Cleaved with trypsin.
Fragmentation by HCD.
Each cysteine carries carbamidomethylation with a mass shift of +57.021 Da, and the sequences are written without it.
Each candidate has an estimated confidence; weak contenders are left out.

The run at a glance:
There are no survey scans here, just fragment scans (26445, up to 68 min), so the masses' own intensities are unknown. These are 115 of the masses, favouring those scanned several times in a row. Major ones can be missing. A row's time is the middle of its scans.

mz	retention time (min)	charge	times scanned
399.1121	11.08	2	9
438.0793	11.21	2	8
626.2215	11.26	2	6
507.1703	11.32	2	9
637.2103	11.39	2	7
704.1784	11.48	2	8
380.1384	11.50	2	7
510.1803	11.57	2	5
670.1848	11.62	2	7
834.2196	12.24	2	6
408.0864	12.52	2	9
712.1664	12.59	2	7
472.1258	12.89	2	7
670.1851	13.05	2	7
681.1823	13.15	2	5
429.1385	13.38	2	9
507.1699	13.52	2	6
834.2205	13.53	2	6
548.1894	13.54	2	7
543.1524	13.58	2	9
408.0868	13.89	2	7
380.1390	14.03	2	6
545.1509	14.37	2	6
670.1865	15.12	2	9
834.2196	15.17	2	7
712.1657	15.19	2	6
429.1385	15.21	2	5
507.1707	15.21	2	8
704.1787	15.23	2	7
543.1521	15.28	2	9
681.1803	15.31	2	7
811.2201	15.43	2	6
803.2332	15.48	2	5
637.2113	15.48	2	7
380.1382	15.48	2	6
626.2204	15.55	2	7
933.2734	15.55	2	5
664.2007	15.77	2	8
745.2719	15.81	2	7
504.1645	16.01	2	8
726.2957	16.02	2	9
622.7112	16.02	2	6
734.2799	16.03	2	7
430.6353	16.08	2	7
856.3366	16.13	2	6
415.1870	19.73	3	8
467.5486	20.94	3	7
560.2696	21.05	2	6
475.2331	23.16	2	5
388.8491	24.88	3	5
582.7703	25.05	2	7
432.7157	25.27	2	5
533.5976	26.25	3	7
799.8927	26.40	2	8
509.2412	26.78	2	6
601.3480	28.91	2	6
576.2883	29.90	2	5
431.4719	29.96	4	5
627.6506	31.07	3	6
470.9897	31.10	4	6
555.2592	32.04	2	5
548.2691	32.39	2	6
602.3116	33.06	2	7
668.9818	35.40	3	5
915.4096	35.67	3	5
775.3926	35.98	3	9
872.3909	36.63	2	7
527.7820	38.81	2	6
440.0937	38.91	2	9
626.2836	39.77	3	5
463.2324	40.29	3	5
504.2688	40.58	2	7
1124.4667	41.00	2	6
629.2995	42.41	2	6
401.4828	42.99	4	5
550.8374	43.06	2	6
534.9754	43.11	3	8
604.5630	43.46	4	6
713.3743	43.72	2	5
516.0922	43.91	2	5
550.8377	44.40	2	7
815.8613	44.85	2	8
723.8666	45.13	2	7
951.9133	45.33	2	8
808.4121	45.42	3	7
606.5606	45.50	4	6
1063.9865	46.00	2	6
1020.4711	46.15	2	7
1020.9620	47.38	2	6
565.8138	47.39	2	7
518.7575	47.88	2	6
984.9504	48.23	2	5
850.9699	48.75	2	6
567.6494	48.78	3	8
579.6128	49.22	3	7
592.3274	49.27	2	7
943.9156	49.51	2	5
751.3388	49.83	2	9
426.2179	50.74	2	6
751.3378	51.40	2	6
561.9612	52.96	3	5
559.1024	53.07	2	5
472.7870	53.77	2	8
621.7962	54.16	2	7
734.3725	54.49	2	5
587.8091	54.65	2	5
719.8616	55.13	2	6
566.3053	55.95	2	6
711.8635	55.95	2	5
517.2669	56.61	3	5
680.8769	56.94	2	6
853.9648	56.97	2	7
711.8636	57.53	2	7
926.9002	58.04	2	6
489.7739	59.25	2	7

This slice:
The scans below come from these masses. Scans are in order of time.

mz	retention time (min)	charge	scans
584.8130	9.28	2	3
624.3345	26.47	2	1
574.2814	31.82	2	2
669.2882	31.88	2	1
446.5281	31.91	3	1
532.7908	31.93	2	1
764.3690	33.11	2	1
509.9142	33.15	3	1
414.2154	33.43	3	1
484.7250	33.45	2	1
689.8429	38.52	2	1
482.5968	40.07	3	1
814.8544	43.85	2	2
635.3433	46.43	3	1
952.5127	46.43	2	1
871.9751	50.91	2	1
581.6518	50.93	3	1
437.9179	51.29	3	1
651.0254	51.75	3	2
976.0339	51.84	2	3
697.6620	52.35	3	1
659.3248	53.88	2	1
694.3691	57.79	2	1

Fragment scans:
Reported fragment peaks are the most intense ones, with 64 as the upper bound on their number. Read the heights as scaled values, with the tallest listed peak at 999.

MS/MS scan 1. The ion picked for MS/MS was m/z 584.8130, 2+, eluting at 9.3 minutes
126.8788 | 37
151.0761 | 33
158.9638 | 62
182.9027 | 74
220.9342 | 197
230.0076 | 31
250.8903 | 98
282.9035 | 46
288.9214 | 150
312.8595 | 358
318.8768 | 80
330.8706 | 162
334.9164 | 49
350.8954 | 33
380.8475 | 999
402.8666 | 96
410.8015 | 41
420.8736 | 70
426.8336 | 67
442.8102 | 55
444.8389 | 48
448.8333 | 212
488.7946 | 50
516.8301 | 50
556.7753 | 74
Fragment annotation: none
First choice: unknown

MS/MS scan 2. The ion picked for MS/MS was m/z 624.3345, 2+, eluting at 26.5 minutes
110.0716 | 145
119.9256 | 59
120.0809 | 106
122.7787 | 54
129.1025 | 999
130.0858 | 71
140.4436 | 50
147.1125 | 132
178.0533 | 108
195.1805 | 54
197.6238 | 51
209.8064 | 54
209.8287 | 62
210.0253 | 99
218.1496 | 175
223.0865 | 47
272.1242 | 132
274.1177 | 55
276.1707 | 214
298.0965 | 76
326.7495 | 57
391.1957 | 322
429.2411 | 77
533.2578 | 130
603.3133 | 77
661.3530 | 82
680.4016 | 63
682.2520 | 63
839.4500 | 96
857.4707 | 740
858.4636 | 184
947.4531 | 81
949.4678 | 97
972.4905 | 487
Fragment annotation: 147.1125 -> y1 | 218.1496 -> y2 | 533.2578 -> y5 | 661.3530 -> y6 | 857.4707 -> y8 | 429.2411 -> y8++ | 972.4905 -> y9 | 276.1707 -> b2 | 391.1957 -> b3 | 129.1025 -> y1-H2O | 130.0858 -> y1-NH3 | 839.4500 -> y8-H2O | 120.0809 -> immonium F
First choice: FKDPVKEGEAK [high, 99%]

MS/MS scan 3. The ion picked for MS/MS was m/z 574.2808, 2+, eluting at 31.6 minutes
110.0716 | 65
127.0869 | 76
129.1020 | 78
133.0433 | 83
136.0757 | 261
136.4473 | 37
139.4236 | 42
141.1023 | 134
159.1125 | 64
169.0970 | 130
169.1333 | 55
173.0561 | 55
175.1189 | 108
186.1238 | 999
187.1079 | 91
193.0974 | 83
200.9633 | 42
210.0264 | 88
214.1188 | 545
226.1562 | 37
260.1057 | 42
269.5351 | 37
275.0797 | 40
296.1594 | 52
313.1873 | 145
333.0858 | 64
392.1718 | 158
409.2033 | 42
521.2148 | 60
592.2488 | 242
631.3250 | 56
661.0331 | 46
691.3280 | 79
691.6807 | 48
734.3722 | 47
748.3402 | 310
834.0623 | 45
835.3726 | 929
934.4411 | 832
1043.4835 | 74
Fragment annotation: 175.1189 -> y1 | 392.1718 -> y3 | 521.2148 -> y4 | 592.2488 -> y5 | 748.3402 -> y7 | 835.3726 -> y8 | 934.4411 -> y9 | 214.1188 -> b2 | 313.1873 -> b3 | 296.1594 -> b3-NH3 | 186.1238 -> a2 | 159.1125 -> int VS-CO | 169.0970 -> int VS-H2O | 187.1079 -> int VS | 133.0433 -> immonium C(cam)
First choice: NVVSGVAEGCR [high, 99%]

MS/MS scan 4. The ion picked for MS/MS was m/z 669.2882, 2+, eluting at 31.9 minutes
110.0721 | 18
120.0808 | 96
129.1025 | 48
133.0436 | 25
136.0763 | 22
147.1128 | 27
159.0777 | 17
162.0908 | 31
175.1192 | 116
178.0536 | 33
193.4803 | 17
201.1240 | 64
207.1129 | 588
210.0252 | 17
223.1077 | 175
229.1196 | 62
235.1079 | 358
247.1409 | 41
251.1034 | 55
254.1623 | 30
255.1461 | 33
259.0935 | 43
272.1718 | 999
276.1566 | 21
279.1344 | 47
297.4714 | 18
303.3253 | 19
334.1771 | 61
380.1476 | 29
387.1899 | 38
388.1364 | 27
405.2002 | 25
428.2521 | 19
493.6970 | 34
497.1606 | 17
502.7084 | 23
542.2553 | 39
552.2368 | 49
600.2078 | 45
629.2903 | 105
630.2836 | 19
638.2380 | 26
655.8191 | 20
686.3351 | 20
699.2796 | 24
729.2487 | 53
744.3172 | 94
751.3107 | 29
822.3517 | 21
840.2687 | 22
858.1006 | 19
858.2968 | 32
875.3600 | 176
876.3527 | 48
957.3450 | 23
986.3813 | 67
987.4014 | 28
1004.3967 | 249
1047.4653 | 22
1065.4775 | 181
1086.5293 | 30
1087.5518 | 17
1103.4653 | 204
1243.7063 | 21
Fragment annotation: 147.1128 -> y1 | 276.1566 -> y2 | 405.2002 -> y3 | 542.2553 -> y4 | 629.2903 -> y5 | 744.3172 -> y6 | 875.3600 -> y7 | 1004.3967 -> y8 | 502.7084 -> y8++ | 1103.4653 -> y9 | 552.2368 -> y9++ | 235.1079 -> b2 | 334.1771 -> b3 | 129.1025 -> y1-H2O | 387.1899 -> y3-H2O | 986.3813 -> y8-H2O | 493.6970 -> y8-H2O++ | 207.1129 -> a2 | 201.1240 -> int VE-CO | 229.1196 -> int VE | 259.0935 -> int EE | 110.0721 -> immonium H | 120.0808 -> immonium F
First choice: SFVEMDSHEEK [high, 99%]

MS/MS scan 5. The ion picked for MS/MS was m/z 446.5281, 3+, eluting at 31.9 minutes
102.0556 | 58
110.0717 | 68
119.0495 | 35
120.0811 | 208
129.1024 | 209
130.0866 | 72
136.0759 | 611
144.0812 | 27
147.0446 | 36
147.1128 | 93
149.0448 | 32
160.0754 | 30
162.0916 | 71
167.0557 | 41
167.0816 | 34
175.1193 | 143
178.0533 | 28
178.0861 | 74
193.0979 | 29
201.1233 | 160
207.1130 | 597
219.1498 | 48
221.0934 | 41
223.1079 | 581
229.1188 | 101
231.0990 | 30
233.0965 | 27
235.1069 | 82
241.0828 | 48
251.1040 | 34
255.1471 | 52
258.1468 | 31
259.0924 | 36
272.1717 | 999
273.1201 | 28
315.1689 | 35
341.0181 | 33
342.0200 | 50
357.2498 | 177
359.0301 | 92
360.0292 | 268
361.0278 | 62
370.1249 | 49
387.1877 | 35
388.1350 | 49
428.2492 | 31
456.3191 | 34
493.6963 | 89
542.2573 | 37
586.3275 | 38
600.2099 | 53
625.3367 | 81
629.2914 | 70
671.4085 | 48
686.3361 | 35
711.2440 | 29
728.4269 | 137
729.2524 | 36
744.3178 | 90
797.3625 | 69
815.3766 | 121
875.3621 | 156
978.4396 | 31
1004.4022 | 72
Same neutral mass as scan 4, at another charge and at about the same time. Recurring here: scan 4's b2, y1, y4, y5, y6, y7 and y8.
Fragment annotation: 147.1128 -> y1 | 542.2573 -> y4 | 629.2914 -> y5 | 744.3178 -> y6 | 875.3621 -> y7 | 1004.4022 -> y8 | 235.1069 -> b2 | 129.1024 -> y1-H2O | 130.0866 -> y1-NH3 | 258.1468 -> y2-H2O | 387.1877 -> y3-H2O | 493.6963 -> y8-H2O++ | 207.1130 -> a2 | 102.0556 -> immonium E | 110.0717 -> immonium H | 120.0811 -> immonium F
First choice: SFVEMDSHEEK [high, 99%]

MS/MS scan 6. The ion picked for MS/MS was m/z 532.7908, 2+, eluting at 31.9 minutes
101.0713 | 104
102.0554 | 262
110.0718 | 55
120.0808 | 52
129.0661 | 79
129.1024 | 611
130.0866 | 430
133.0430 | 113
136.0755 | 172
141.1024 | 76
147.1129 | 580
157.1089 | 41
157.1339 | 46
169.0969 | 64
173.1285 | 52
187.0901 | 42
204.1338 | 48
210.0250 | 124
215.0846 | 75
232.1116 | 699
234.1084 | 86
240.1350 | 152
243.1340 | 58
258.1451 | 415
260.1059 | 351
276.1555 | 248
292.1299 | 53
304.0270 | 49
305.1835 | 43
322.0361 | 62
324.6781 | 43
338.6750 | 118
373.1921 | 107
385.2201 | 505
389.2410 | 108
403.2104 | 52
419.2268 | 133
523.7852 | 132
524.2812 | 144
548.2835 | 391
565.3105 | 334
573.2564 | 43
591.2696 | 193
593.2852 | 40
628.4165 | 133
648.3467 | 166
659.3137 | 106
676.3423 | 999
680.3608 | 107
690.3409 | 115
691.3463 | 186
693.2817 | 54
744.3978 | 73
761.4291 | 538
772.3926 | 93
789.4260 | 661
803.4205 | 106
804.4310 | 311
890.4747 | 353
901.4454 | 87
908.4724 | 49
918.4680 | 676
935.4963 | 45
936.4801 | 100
Fragment annotation: 147.1129 -> y1 | 276.1555 -> y2 | 389.2410 -> y3 | 680.3608 -> y5 | 908.4724 -> y7 | 385.2201 -> b3 | 548.2835 -> b4 | 676.3423 -> b5 | 338.6750 -> b5++ | 789.4260 -> b6 | 918.4680 -> b7 | 129.1024 -> y1-H2O | 130.0866 -> y1-NH3 | 258.1451 -> y2-H2O | 659.3137 -> b5-NH3 | 772.3926 -> b6-NH3 | 901.4454 -> b7-NH3 | 648.3467 -> a5 | 761.4291 -> a6 | 890.4747 -> a7 | 523.7852 -> precursor-H2O++ | 524.2812 -> precursor-NH3++ | 243.1340 -> int LE | 292.1299 -> int YQ | 101.0713 -> immonium Q | 102.0554 -> immonium E | 136.0755 -> immonium Y
First choice: RLDYQLEK [high, 99%]

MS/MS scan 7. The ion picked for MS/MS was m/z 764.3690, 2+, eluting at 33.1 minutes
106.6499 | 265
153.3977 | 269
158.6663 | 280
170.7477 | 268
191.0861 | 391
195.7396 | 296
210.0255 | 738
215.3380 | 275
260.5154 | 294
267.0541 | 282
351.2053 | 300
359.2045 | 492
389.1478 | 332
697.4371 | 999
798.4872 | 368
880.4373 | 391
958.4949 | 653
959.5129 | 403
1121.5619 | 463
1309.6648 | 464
Fragment annotation: 359.2045 -> y3 | 697.4371 -> y6 | 798.4872 -> y7 | 1121.5619 -> y9 | 1309.6648 -> y11 | 389.1478 -> b4-H2O | 191.0861 -> a2
First choice: SMSTYCTPLKPSR [high, 99%]

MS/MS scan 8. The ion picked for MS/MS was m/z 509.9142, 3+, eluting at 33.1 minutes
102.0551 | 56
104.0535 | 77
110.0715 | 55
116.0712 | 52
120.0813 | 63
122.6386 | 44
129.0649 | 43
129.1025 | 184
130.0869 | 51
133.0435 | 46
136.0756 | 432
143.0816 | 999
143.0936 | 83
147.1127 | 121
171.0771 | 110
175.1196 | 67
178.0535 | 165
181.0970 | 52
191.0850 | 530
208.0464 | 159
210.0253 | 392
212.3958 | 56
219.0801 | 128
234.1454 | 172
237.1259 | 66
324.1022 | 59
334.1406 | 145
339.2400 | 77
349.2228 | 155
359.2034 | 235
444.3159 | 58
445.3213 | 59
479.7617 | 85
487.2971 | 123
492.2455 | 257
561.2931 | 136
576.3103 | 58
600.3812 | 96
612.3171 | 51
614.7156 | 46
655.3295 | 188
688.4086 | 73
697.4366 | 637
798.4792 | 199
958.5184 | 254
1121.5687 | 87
Same neutral mass as scan 7, at another charge and at about the same time. Recurring here: that scan's y3, y6, y7 and y9.
Fragment annotation: 175.1196 -> y1 | 359.2034 -> y3 | 487.2971 -> y4 | 600.3812 -> y5 | 697.4366 -> y6 | 349.2228 -> y6++ | 798.4792 -> y7 | 958.5184 -> y8 | 479.7617 -> y8++ | 1121.5687 -> y9 | 561.2931 -> y9++ | 655.3295 -> y11++ | 219.0801 -> b2 | 191.0850 -> a2 | 324.1022 -> int YC | 339.2400 -> int PLK | 104.0535 -> immonium M | 133.0435 -> immonium C(cam) | 136.0756 -> immonium Y
First choice: SMSTYCTPLKPSR [high, 99%]

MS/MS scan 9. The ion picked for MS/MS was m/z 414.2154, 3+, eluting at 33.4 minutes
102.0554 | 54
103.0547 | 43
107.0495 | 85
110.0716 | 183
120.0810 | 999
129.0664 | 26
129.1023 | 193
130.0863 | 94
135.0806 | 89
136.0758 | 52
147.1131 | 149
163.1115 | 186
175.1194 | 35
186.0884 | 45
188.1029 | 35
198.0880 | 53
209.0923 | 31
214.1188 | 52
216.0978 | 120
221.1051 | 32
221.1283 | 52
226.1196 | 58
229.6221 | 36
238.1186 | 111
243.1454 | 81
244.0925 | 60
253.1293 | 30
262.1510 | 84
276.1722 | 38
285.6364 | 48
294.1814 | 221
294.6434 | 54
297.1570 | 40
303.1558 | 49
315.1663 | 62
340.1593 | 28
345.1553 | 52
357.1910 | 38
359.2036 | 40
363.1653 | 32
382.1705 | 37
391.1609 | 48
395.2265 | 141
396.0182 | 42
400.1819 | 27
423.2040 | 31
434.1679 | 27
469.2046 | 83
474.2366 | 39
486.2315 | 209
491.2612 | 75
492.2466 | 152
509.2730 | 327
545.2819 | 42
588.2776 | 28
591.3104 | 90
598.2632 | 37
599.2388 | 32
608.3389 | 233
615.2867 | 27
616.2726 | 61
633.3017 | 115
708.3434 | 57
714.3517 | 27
Fragment annotation: 147.1131 -> y1 | 294.1814 -> y2 | 395.2265 -> y3 | 509.2730 -> y4 | 608.3389 -> y5 | 243.1454 -> b2 | 357.1910 -> b3 | 486.2315 -> b4 | 633.3017 -> b5 | 474.2366 -> b8++ | 129.1023 -> y1-H2O | 130.0863 -> y1-NH3 | 276.1722 -> y2-H2O | 491.2612 -> y4-H2O | 492.2466 -> y4-NH3 | 591.3104 -> y5-NH3 | 226.1196 -> b2-NH3 | 340.1593 -> b3-NH3 | 469.2046 -> b4-NH3 | 615.2867 -> b5-H2O | 616.2726 -> b5-NH3 | 714.3517 -> b6-H2O | 188.1029 -> int NT-CO | 198.0880 -> int NT-H2O | 214.1188 -> int VN | 216.0978 -> int NT | 244.0925 -> int NE | 297.1570 -> int VNT-H2O | 315.1663 -> int VNT | 345.1553 -> int NTF-H2O | 363.1653 -> int NTF | 391.1609 -> int NEF | 102.0554 -> immonium E | 120.0810 -> immonium F
First choice: NKNEFVNTFK [high, 99%]

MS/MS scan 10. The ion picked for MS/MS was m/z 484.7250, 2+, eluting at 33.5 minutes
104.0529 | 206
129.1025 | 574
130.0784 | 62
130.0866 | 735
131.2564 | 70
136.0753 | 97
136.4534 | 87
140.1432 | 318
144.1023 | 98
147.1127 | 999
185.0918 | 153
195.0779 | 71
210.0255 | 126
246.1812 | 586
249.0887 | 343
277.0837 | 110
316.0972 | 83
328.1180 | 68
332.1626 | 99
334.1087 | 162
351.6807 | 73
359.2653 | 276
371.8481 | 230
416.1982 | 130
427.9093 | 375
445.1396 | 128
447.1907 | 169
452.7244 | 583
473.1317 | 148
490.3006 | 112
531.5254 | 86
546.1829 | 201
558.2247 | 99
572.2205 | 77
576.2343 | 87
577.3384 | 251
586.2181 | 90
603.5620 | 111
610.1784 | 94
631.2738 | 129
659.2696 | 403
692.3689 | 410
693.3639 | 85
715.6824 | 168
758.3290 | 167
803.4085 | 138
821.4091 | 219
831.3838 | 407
Fragment annotation: 147.1127 -> y1 | 246.1812 -> y2 | 359.2653 -> y3 | 490.3006 -> y4 | 577.3384 -> y5 | 692.3689 -> y6 | 821.4091 -> y7 | 277.0837 -> b2 | 610.1784 -> b5 | 129.1025 -> y1-H2O | 130.0866 -> y1-NH3 | 803.4085 -> y7-H2O | 546.1829 -> b5-CH4SO | 659.2696 -> b6-CH4SO | 249.0887 -> a2 | 452.7244 -> precursor-CH4SO++ | 316.0972 -> int DSM-H2O | 332.1626 -> int SML | 334.1087 -> int DSM | 447.1907 -> int DSML | 104.0529 -> immonium M
First choice: M(ox)EDSMLVK [high, 99%]

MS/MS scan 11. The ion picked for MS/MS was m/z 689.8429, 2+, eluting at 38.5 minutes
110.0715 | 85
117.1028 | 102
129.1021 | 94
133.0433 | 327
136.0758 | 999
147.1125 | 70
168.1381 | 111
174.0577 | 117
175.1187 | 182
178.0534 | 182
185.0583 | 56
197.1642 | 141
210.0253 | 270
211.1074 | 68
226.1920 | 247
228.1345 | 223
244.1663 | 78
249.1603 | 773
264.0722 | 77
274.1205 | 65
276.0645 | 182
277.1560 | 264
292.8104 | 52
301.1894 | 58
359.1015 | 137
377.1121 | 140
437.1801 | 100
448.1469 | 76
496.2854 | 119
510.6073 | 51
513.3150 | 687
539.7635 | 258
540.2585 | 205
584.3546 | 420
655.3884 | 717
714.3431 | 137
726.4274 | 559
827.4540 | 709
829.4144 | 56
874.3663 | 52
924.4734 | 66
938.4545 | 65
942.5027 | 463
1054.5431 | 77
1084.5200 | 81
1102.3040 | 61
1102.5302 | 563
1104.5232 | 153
Fragment annotation: 175.1187 -> y1 | 513.3150 -> y4 | 584.3546 -> y5 | 655.3884 -> y6 | 726.4274 -> y7 | 942.5027 -> y9 | 1102.5302 -> y10 | 277.1560 -> b2 | 437.1801 -> b3 | 496.2854 -> y4-NH3 | 1084.5200 -> y10-H2O | 249.1603 -> a2 | 274.1205 -> int LC | 276.0645 -> int CD | 359.1015 -> int CDT-H2O | 377.1121 -> int CDT | 448.1469 -> int CDTA | 133.0433 -> immonium C(cam) | 136.0758 -> immonium Y
First choice: YLCDTAAAPLQR [high, 99%]

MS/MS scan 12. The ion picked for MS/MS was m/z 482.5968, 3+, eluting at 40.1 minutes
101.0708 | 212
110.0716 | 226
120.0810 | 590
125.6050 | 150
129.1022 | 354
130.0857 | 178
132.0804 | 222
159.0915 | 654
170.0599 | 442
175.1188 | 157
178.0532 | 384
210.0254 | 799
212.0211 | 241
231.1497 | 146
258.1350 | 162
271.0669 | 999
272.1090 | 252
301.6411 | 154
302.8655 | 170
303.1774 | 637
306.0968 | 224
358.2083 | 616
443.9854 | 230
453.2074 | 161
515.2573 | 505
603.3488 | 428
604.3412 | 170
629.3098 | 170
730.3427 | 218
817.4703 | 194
Fragment annotation: 175.1188 -> y1 | 303.1774 -> y2 | 515.2573 -> y4 | 258.1350 -> y4++ | 629.3098 -> y5 | 730.3427 -> y6 | 603.3488 -> b5 | 817.4703 -> b7 | 101.0708 -> immonium Q | 120.0810 -> immonium F
First choice: KDLVFITNPDQR [high, 99%]

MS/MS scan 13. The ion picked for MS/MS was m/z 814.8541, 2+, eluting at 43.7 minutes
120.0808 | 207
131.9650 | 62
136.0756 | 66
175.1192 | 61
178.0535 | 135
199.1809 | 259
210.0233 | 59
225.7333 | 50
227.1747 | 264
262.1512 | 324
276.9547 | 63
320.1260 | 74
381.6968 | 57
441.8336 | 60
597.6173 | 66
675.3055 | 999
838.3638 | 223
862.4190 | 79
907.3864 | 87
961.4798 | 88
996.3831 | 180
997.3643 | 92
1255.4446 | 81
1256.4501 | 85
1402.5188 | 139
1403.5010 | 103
Fragment annotation: none
First choice: not identified

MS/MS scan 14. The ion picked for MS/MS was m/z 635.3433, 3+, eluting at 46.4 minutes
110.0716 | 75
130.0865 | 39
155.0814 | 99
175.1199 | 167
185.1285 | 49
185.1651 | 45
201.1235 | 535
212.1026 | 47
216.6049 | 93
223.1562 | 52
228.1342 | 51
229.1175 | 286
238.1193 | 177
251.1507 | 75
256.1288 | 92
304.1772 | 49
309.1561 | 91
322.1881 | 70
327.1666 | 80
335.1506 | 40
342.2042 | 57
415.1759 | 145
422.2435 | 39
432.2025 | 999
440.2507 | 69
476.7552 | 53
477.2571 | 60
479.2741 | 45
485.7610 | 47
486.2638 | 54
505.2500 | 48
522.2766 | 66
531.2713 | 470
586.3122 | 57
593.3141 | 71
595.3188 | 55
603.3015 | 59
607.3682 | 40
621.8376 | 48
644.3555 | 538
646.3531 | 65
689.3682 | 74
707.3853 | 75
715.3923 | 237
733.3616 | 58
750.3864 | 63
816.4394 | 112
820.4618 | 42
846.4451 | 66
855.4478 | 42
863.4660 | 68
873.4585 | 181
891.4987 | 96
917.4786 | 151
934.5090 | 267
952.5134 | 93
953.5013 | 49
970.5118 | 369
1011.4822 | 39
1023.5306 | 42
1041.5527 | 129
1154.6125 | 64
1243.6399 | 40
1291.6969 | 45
Fragment annotation: 175.1199 -> y1 | 335.1506 -> y2 | 432.2025 -> y3 | 216.6049 -> y3++ | 531.2713 -> y4 | 644.3555 -> y5 | 715.3923 -> y6 | 816.4394 -> y7 | 873.4585 -> y8 | 970.5118 -> y9 | 485.7610 -> y9++ | 1041.5527 -> y10 | 1291.6969 -> y12 | 646.3531 -> y12++ | 229.1175 -> b2 | 342.2042 -> b3 | 750.3864 -> b6 | 863.4660 -> b7 | 934.5090 -> b8 | 595.3188 -> b11++ | 415.1759 -> y3-NH3 | 855.4478 -> y8-H2O | 952.5134 -> y9-H2O | 953.5013 -> y9-NH3 | 476.7552 -> y9-H2O++ | 1023.5306 -> y10-H2O | 733.3616 -> b6-NH3 | 846.4451 -> b7-NH3 | 917.4786 -> b8-NH3 | 586.3122 -> b11-H2O++ | 1243.6399 -> b12-NH3 | 621.8376 -> b12-H2O++ | 201.1235 -> a2 | 155.0814 -> int PG | 185.1285 -> int IA | 223.1562 -> int HI-CO | 228.1342 -> int IN | 238.1193 -> int PGT-H2O | 251.1507 -> int HI | 256.1288 -> int PGT | 322.1881 -> int HIA | 327.1666 -> int APGT | 440.2507 -> int PGTAL | 479.2741 -> int R(cit)HIA | 522.2766 -> int INR(cit)H | 110.0716 -> immonium H | 477.2571 -> y9-H2O++ M+1 | 486.2638 -> y9++ M+1
First choice: DLINR(cit)HIAPGTALVPCR [high, 98%]

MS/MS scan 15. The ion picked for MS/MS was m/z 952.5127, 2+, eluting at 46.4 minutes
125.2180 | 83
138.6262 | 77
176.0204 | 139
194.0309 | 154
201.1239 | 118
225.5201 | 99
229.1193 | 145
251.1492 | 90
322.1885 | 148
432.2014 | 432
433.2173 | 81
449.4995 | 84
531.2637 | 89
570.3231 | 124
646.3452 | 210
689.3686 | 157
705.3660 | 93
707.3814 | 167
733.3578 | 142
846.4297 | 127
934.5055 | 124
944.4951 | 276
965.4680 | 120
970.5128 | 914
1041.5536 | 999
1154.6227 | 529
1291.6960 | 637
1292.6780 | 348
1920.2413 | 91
Same neutral mass as scan 14, in a different charge state and at about the same time. A modification may sit on another residue here, which would move the fragments between the two sites. Recurring here: scan 14's b2, b8, y3, y4, y9, y10, y12 and y12++.
Fragment annotation: 432.2014 -> y3 | 531.2637 -> y4 | 970.5128 -> y9 | 1041.5536 -> y10 | 1154.6227 -> y11 | 1291.6960 -> y12 | 646.3452 -> y12++ | 229.1193 -> b2 | 934.5055 -> b8 | 733.3578 -> b6-NH3 | 201.1239 -> a2 | 251.1492 -> int HI | 322.1885 -> int HIA
First choice: DLIN(deam)RHIAPGTALVPCR [fairly high, 90%]

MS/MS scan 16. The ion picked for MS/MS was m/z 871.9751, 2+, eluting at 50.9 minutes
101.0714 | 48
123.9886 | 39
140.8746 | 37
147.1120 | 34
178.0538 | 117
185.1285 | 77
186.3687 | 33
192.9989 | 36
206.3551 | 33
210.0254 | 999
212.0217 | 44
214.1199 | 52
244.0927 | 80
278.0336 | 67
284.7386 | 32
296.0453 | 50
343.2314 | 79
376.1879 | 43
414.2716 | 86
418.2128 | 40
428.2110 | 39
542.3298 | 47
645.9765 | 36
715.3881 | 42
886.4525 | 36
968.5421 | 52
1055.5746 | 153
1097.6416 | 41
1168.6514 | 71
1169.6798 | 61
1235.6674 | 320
Fragment annotation: 147.1120 -> y1 | 343.2314 -> y3 | 414.2716 -> y4 | 542.3298 -> y5 | 968.5421 -> y9 | 1055.5746 -> y10 | 1168.6514 -> y11 | 185.1285 -> b2 | 428.2110 -> b4 | 101.0714 -> immonium Q
First choice: ALQDFLSAQQVQAPVK [high, 99%]

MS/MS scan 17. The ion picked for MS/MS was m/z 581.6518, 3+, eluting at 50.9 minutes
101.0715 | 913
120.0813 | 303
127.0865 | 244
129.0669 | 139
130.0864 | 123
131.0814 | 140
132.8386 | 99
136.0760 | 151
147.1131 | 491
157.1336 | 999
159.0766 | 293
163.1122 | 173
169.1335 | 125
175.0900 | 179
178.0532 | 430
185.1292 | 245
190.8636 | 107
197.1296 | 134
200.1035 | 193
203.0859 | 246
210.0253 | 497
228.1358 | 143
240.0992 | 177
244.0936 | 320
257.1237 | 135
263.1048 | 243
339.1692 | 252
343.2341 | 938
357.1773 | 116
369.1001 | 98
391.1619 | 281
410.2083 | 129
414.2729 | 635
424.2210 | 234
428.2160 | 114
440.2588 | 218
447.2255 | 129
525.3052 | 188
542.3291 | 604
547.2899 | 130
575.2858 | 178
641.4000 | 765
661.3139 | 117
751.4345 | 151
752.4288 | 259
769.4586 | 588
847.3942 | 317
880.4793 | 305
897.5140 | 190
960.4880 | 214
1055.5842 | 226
The same neutral mass as scan 16, at another charge and at about the same time. The peaks in common include scan 16's b2, b4, y1, y3, y4, y5 and y10.
Fragment annotation: 147.1131 -> y1 | 343.2341 -> y3 | 414.2729 -> y4 | 542.3291 -> y5 | 641.4000 -> y6 | 769.4586 -> y7 | 897.5140 -> y8 | 1055.5842 -> y10 | 185.1292 -> b2 | 428.2160 -> b4 | 575.2858 -> b5 | 130.0864 -> y1-NH3 | 525.3052 -> y5-NH3 | 752.4288 -> y7-NH3 | 880.4793 -> y8-NH3 | 410.2083 -> b4-H2O | 157.1336 -> a2 | 547.2899 -> a5 | 131.0814 -> int SA-CO | 159.0766 -> int SA | 169.1335 -> int PV-CO | 197.1296 -> int PV | 200.1035 -> int AQ | 228.1358 -> int QV | 244.0936 -> int QD | 257.1237 -> int QQ | 263.1048 -> int DF | 357.1773 -> int LQD | 391.1619 -> int QDF | 101.0715 -> immonium Q | 120.0813 -> immonium F
First choice: ALQDFLSAQQVQAPVK [high, 99%]

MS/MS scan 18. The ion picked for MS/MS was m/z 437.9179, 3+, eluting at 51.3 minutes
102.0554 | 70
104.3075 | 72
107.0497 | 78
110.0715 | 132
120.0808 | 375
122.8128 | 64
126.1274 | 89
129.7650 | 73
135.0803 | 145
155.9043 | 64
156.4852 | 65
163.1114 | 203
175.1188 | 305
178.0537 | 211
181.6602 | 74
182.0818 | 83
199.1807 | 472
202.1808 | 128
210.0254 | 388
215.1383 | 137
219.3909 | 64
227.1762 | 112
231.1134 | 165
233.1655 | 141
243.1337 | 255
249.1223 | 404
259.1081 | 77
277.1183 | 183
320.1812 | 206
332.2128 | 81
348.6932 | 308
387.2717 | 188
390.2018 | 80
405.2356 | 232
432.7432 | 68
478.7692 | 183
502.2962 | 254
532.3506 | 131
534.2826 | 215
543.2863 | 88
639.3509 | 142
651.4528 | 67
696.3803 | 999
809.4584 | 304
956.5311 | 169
Fragment annotation: 175.1188 -> y1 | 387.2717 -> y3 | 502.2962 -> y4 | 639.3509 -> y5 | 320.1812 -> y5++ | 696.3803 -> y6 | 348.6932 -> y6++ | 809.4584 -> y7 | 405.2356 -> y7++ | 956.5311 -> y8 | 478.7692 -> y8++ | 543.2863 -> y9++ | 227.1762 -> b2 | 534.2826 -> y9-H2O++ | 199.1807 -> a2 | 215.1383 -> int LE-CO | 243.1337 -> int LE | 249.1223 -> int EF-CO | 259.1081 -> int EF-H2O | 277.1183 -> int EF | 390.2018 -> int LEF | 102.0554 -> immonium E | 110.0715 -> immonium H | 120.0808 -> immonium F
First choice: ILEFLGHDVLR [high, 99%]

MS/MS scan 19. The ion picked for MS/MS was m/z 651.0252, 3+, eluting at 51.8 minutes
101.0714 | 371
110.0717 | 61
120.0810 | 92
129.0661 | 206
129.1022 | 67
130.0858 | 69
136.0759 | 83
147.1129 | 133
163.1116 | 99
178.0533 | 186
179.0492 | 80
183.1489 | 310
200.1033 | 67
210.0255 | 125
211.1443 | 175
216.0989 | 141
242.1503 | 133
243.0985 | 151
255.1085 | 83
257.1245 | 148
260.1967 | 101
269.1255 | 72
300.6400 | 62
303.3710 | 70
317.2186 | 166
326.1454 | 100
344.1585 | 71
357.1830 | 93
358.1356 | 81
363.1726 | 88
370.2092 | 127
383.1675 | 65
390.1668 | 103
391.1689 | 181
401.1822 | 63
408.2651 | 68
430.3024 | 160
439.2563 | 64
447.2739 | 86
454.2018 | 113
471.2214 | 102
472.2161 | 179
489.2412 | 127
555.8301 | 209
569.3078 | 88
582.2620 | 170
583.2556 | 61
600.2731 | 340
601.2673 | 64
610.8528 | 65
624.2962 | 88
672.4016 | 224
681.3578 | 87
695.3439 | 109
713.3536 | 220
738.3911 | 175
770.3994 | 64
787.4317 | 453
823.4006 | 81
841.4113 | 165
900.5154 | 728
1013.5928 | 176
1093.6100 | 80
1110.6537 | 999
Fragment annotation: 147.1129 -> y1 | 260.1967 -> y2 | 317.2186 -> y3 | 430.3024 -> y4 | 672.4016 -> y6 | 787.4317 -> y7 | 900.5154 -> y8 | 1013.5928 -> y9 | 1110.6537 -> y10 | 555.8301 -> y10++ | 129.0661 -> b2 | 344.1585 -> b5 | 401.1822 -> b6 | 472.2161 -> b7 | 600.2731 -> b8 | 713.3536 -> b9 | 841.4113 -> b10 | 129.1022 -> y1-H2O | 130.0858 -> y1-NH3 | 770.3994 -> y7-NH3 | 610.8528 -> y11-H2O++ | 255.1085 -> b4-H2O | 326.1454 -> b5-H2O | 383.1675 -> b6-H2O | 454.2018 -> b7-H2O | 582.2620 -> b8-H2O | 695.3439 -> b9-H2O | 823.4006 -> b10-H2O | 101.0714 -> a2 | 183.1489 -> int PL-CO | 200.1033 -> int AQ | 211.1443 -> int PL | 216.0989 -> int GSA | 242.1503 -> int QL | 257.1245 -> int GAQ | 358.1356 -> int DNQ | 370.2092 -> int QLQ | 439.2563 -> int PLLD | 471.2214 -> int LDNQ | 681.3578 -> int PLLDNQ
First choice: AGGSAGAQLQPLLDNQIGLK [high, 99%]

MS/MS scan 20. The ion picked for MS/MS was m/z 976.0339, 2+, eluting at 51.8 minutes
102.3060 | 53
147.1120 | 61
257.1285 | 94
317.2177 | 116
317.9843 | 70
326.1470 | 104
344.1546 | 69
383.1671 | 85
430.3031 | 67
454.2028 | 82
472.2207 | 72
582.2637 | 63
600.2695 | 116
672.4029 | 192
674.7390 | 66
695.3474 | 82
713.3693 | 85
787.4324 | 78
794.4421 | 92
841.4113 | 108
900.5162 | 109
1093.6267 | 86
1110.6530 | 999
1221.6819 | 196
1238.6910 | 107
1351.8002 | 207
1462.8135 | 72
Same neutral mass as scan 19, in a different charge state and at about the same time. Shared peaks include scan 19's b10, y1, y3, y4, y6, y7, y8 and y10.
Fragment annotation: 147.1120 -> y1 | 317.2177 -> y3 | 430.3031 -> y4 | 672.4029 -> y6 | 787.4324 -> y7 | 900.5162 -> y8 | 1110.6530 -> y10 | 1238.6910 -> y11 | 1351.8002 -> y12 | 344.1546 -> b5 | 472.2207 -> b7 | 600.2695 -> b8 | 713.3693 -> b9 | 841.4113 -> b10 | 1093.6267 -> y10-NH3 | 1221.6819 -> y11-NH3 | 1462.8135 -> y13-NH3 | 326.1470 -> b5-H2O | 383.1671 -> b6-H2O | 454.2028 -> b7-H2O | 582.2637 -> b8-H2O | 695.3474 -> b9-H2O
First choice: AGGSAGAQLQPLLDNQIGLK [high, 99%]

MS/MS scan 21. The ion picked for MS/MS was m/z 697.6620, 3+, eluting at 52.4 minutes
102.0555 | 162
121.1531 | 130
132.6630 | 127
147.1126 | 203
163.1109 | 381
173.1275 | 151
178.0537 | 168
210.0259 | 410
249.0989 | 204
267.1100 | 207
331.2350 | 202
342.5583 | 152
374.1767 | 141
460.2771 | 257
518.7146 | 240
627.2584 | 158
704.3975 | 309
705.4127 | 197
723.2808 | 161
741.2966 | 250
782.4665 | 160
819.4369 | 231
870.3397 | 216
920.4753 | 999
Fragment annotation: 147.1126 -> y1 | 331.2350 -> y3 | 460.2771 -> y4 | 704.3975 -> y6 | 819.4369 -> y7 | 920.4753 -> y8 | 267.1100 -> b2 | 627.2584 -> b5 | 741.2966 -> b6 | 870.3397 -> b7 | 249.0989 -> b2-H2O | 723.2808 -> b6-H2O | 102.0555 -> a1 | 374.1767 -> int MLE
First choice: EHCSINETTVTDMLELAK [high, 99%]

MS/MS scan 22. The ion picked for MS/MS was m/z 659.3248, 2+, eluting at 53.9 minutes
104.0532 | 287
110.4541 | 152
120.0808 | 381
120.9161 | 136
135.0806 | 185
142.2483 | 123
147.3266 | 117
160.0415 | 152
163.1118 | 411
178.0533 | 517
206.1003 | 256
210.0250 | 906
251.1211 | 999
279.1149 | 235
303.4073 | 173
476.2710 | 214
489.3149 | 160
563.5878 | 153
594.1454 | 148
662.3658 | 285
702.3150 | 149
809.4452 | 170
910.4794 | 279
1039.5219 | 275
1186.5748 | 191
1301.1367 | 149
Fragment annotation: 476.2710 -> y4 | 662.3658 -> y6 | 809.4452 -> y7 | 910.4794 -> y8 | 1039.5219 -> y9 | 1186.5748 -> y10 | 279.1149 -> b2 | 251.1211 -> a2 | 104.0532 -> immonium M | 120.0808 -> immonium F
First choice: MFETFSVLTDK [high, 99%]

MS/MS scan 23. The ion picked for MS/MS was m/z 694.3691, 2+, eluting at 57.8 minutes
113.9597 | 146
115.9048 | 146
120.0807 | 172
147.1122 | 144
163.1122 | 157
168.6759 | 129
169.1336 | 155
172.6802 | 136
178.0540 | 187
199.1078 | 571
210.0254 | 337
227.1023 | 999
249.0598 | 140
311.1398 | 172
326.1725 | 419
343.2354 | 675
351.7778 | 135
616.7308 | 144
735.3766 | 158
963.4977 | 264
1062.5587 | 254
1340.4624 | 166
Fragment annotation: 147.1122 -> y1 | 343.2354 -> y3 | 963.4977 -> y7 | 1062.5587 -> y8 | 227.1023 -> b2 | 326.1725 -> b3 | 735.3766 -> b6 | 199.1078 -> a2 | 311.1398 -> int FY | 120.0807 -> immonium F
First choice: PEVVFYYFPVK [high, 99%]

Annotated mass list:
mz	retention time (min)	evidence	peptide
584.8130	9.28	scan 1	no label
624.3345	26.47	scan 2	FKDPVKEGEAK
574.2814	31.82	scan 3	NVVSGVAEGCR
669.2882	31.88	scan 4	SFVEMDSHEEK
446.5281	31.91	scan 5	SFVEMDSHEEK
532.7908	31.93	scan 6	RLDYQLEK
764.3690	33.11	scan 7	SMSTYCTPLKPSR
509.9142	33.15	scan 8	SMSTYCTPLKPSR
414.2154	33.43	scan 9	NKNEFVNTFK
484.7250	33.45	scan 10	M(ox)EDSMLVK
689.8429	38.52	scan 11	YLCDTAAAPLQR
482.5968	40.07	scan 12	KDLVFITNPDQR
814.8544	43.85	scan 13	no label
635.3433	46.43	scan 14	DLINR(cit)HIAPGTALVPCR
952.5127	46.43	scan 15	DLIN(deam)RHIAPGTALVPCR
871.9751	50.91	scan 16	ALQDFLSAQQVQAPVK
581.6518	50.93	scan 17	ALQDFLSAQQVQAPVK
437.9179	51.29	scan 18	ILEFLGHDVLR
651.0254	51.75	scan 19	AGGSAGAQLQPLLDNQIGLK
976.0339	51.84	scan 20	AGGSAGAQLQPLLDNQIGLK
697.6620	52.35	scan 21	EHCSINETTVTDMLELAK
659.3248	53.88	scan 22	MFETFSVLTDK
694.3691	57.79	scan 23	PEVVFYYFPVK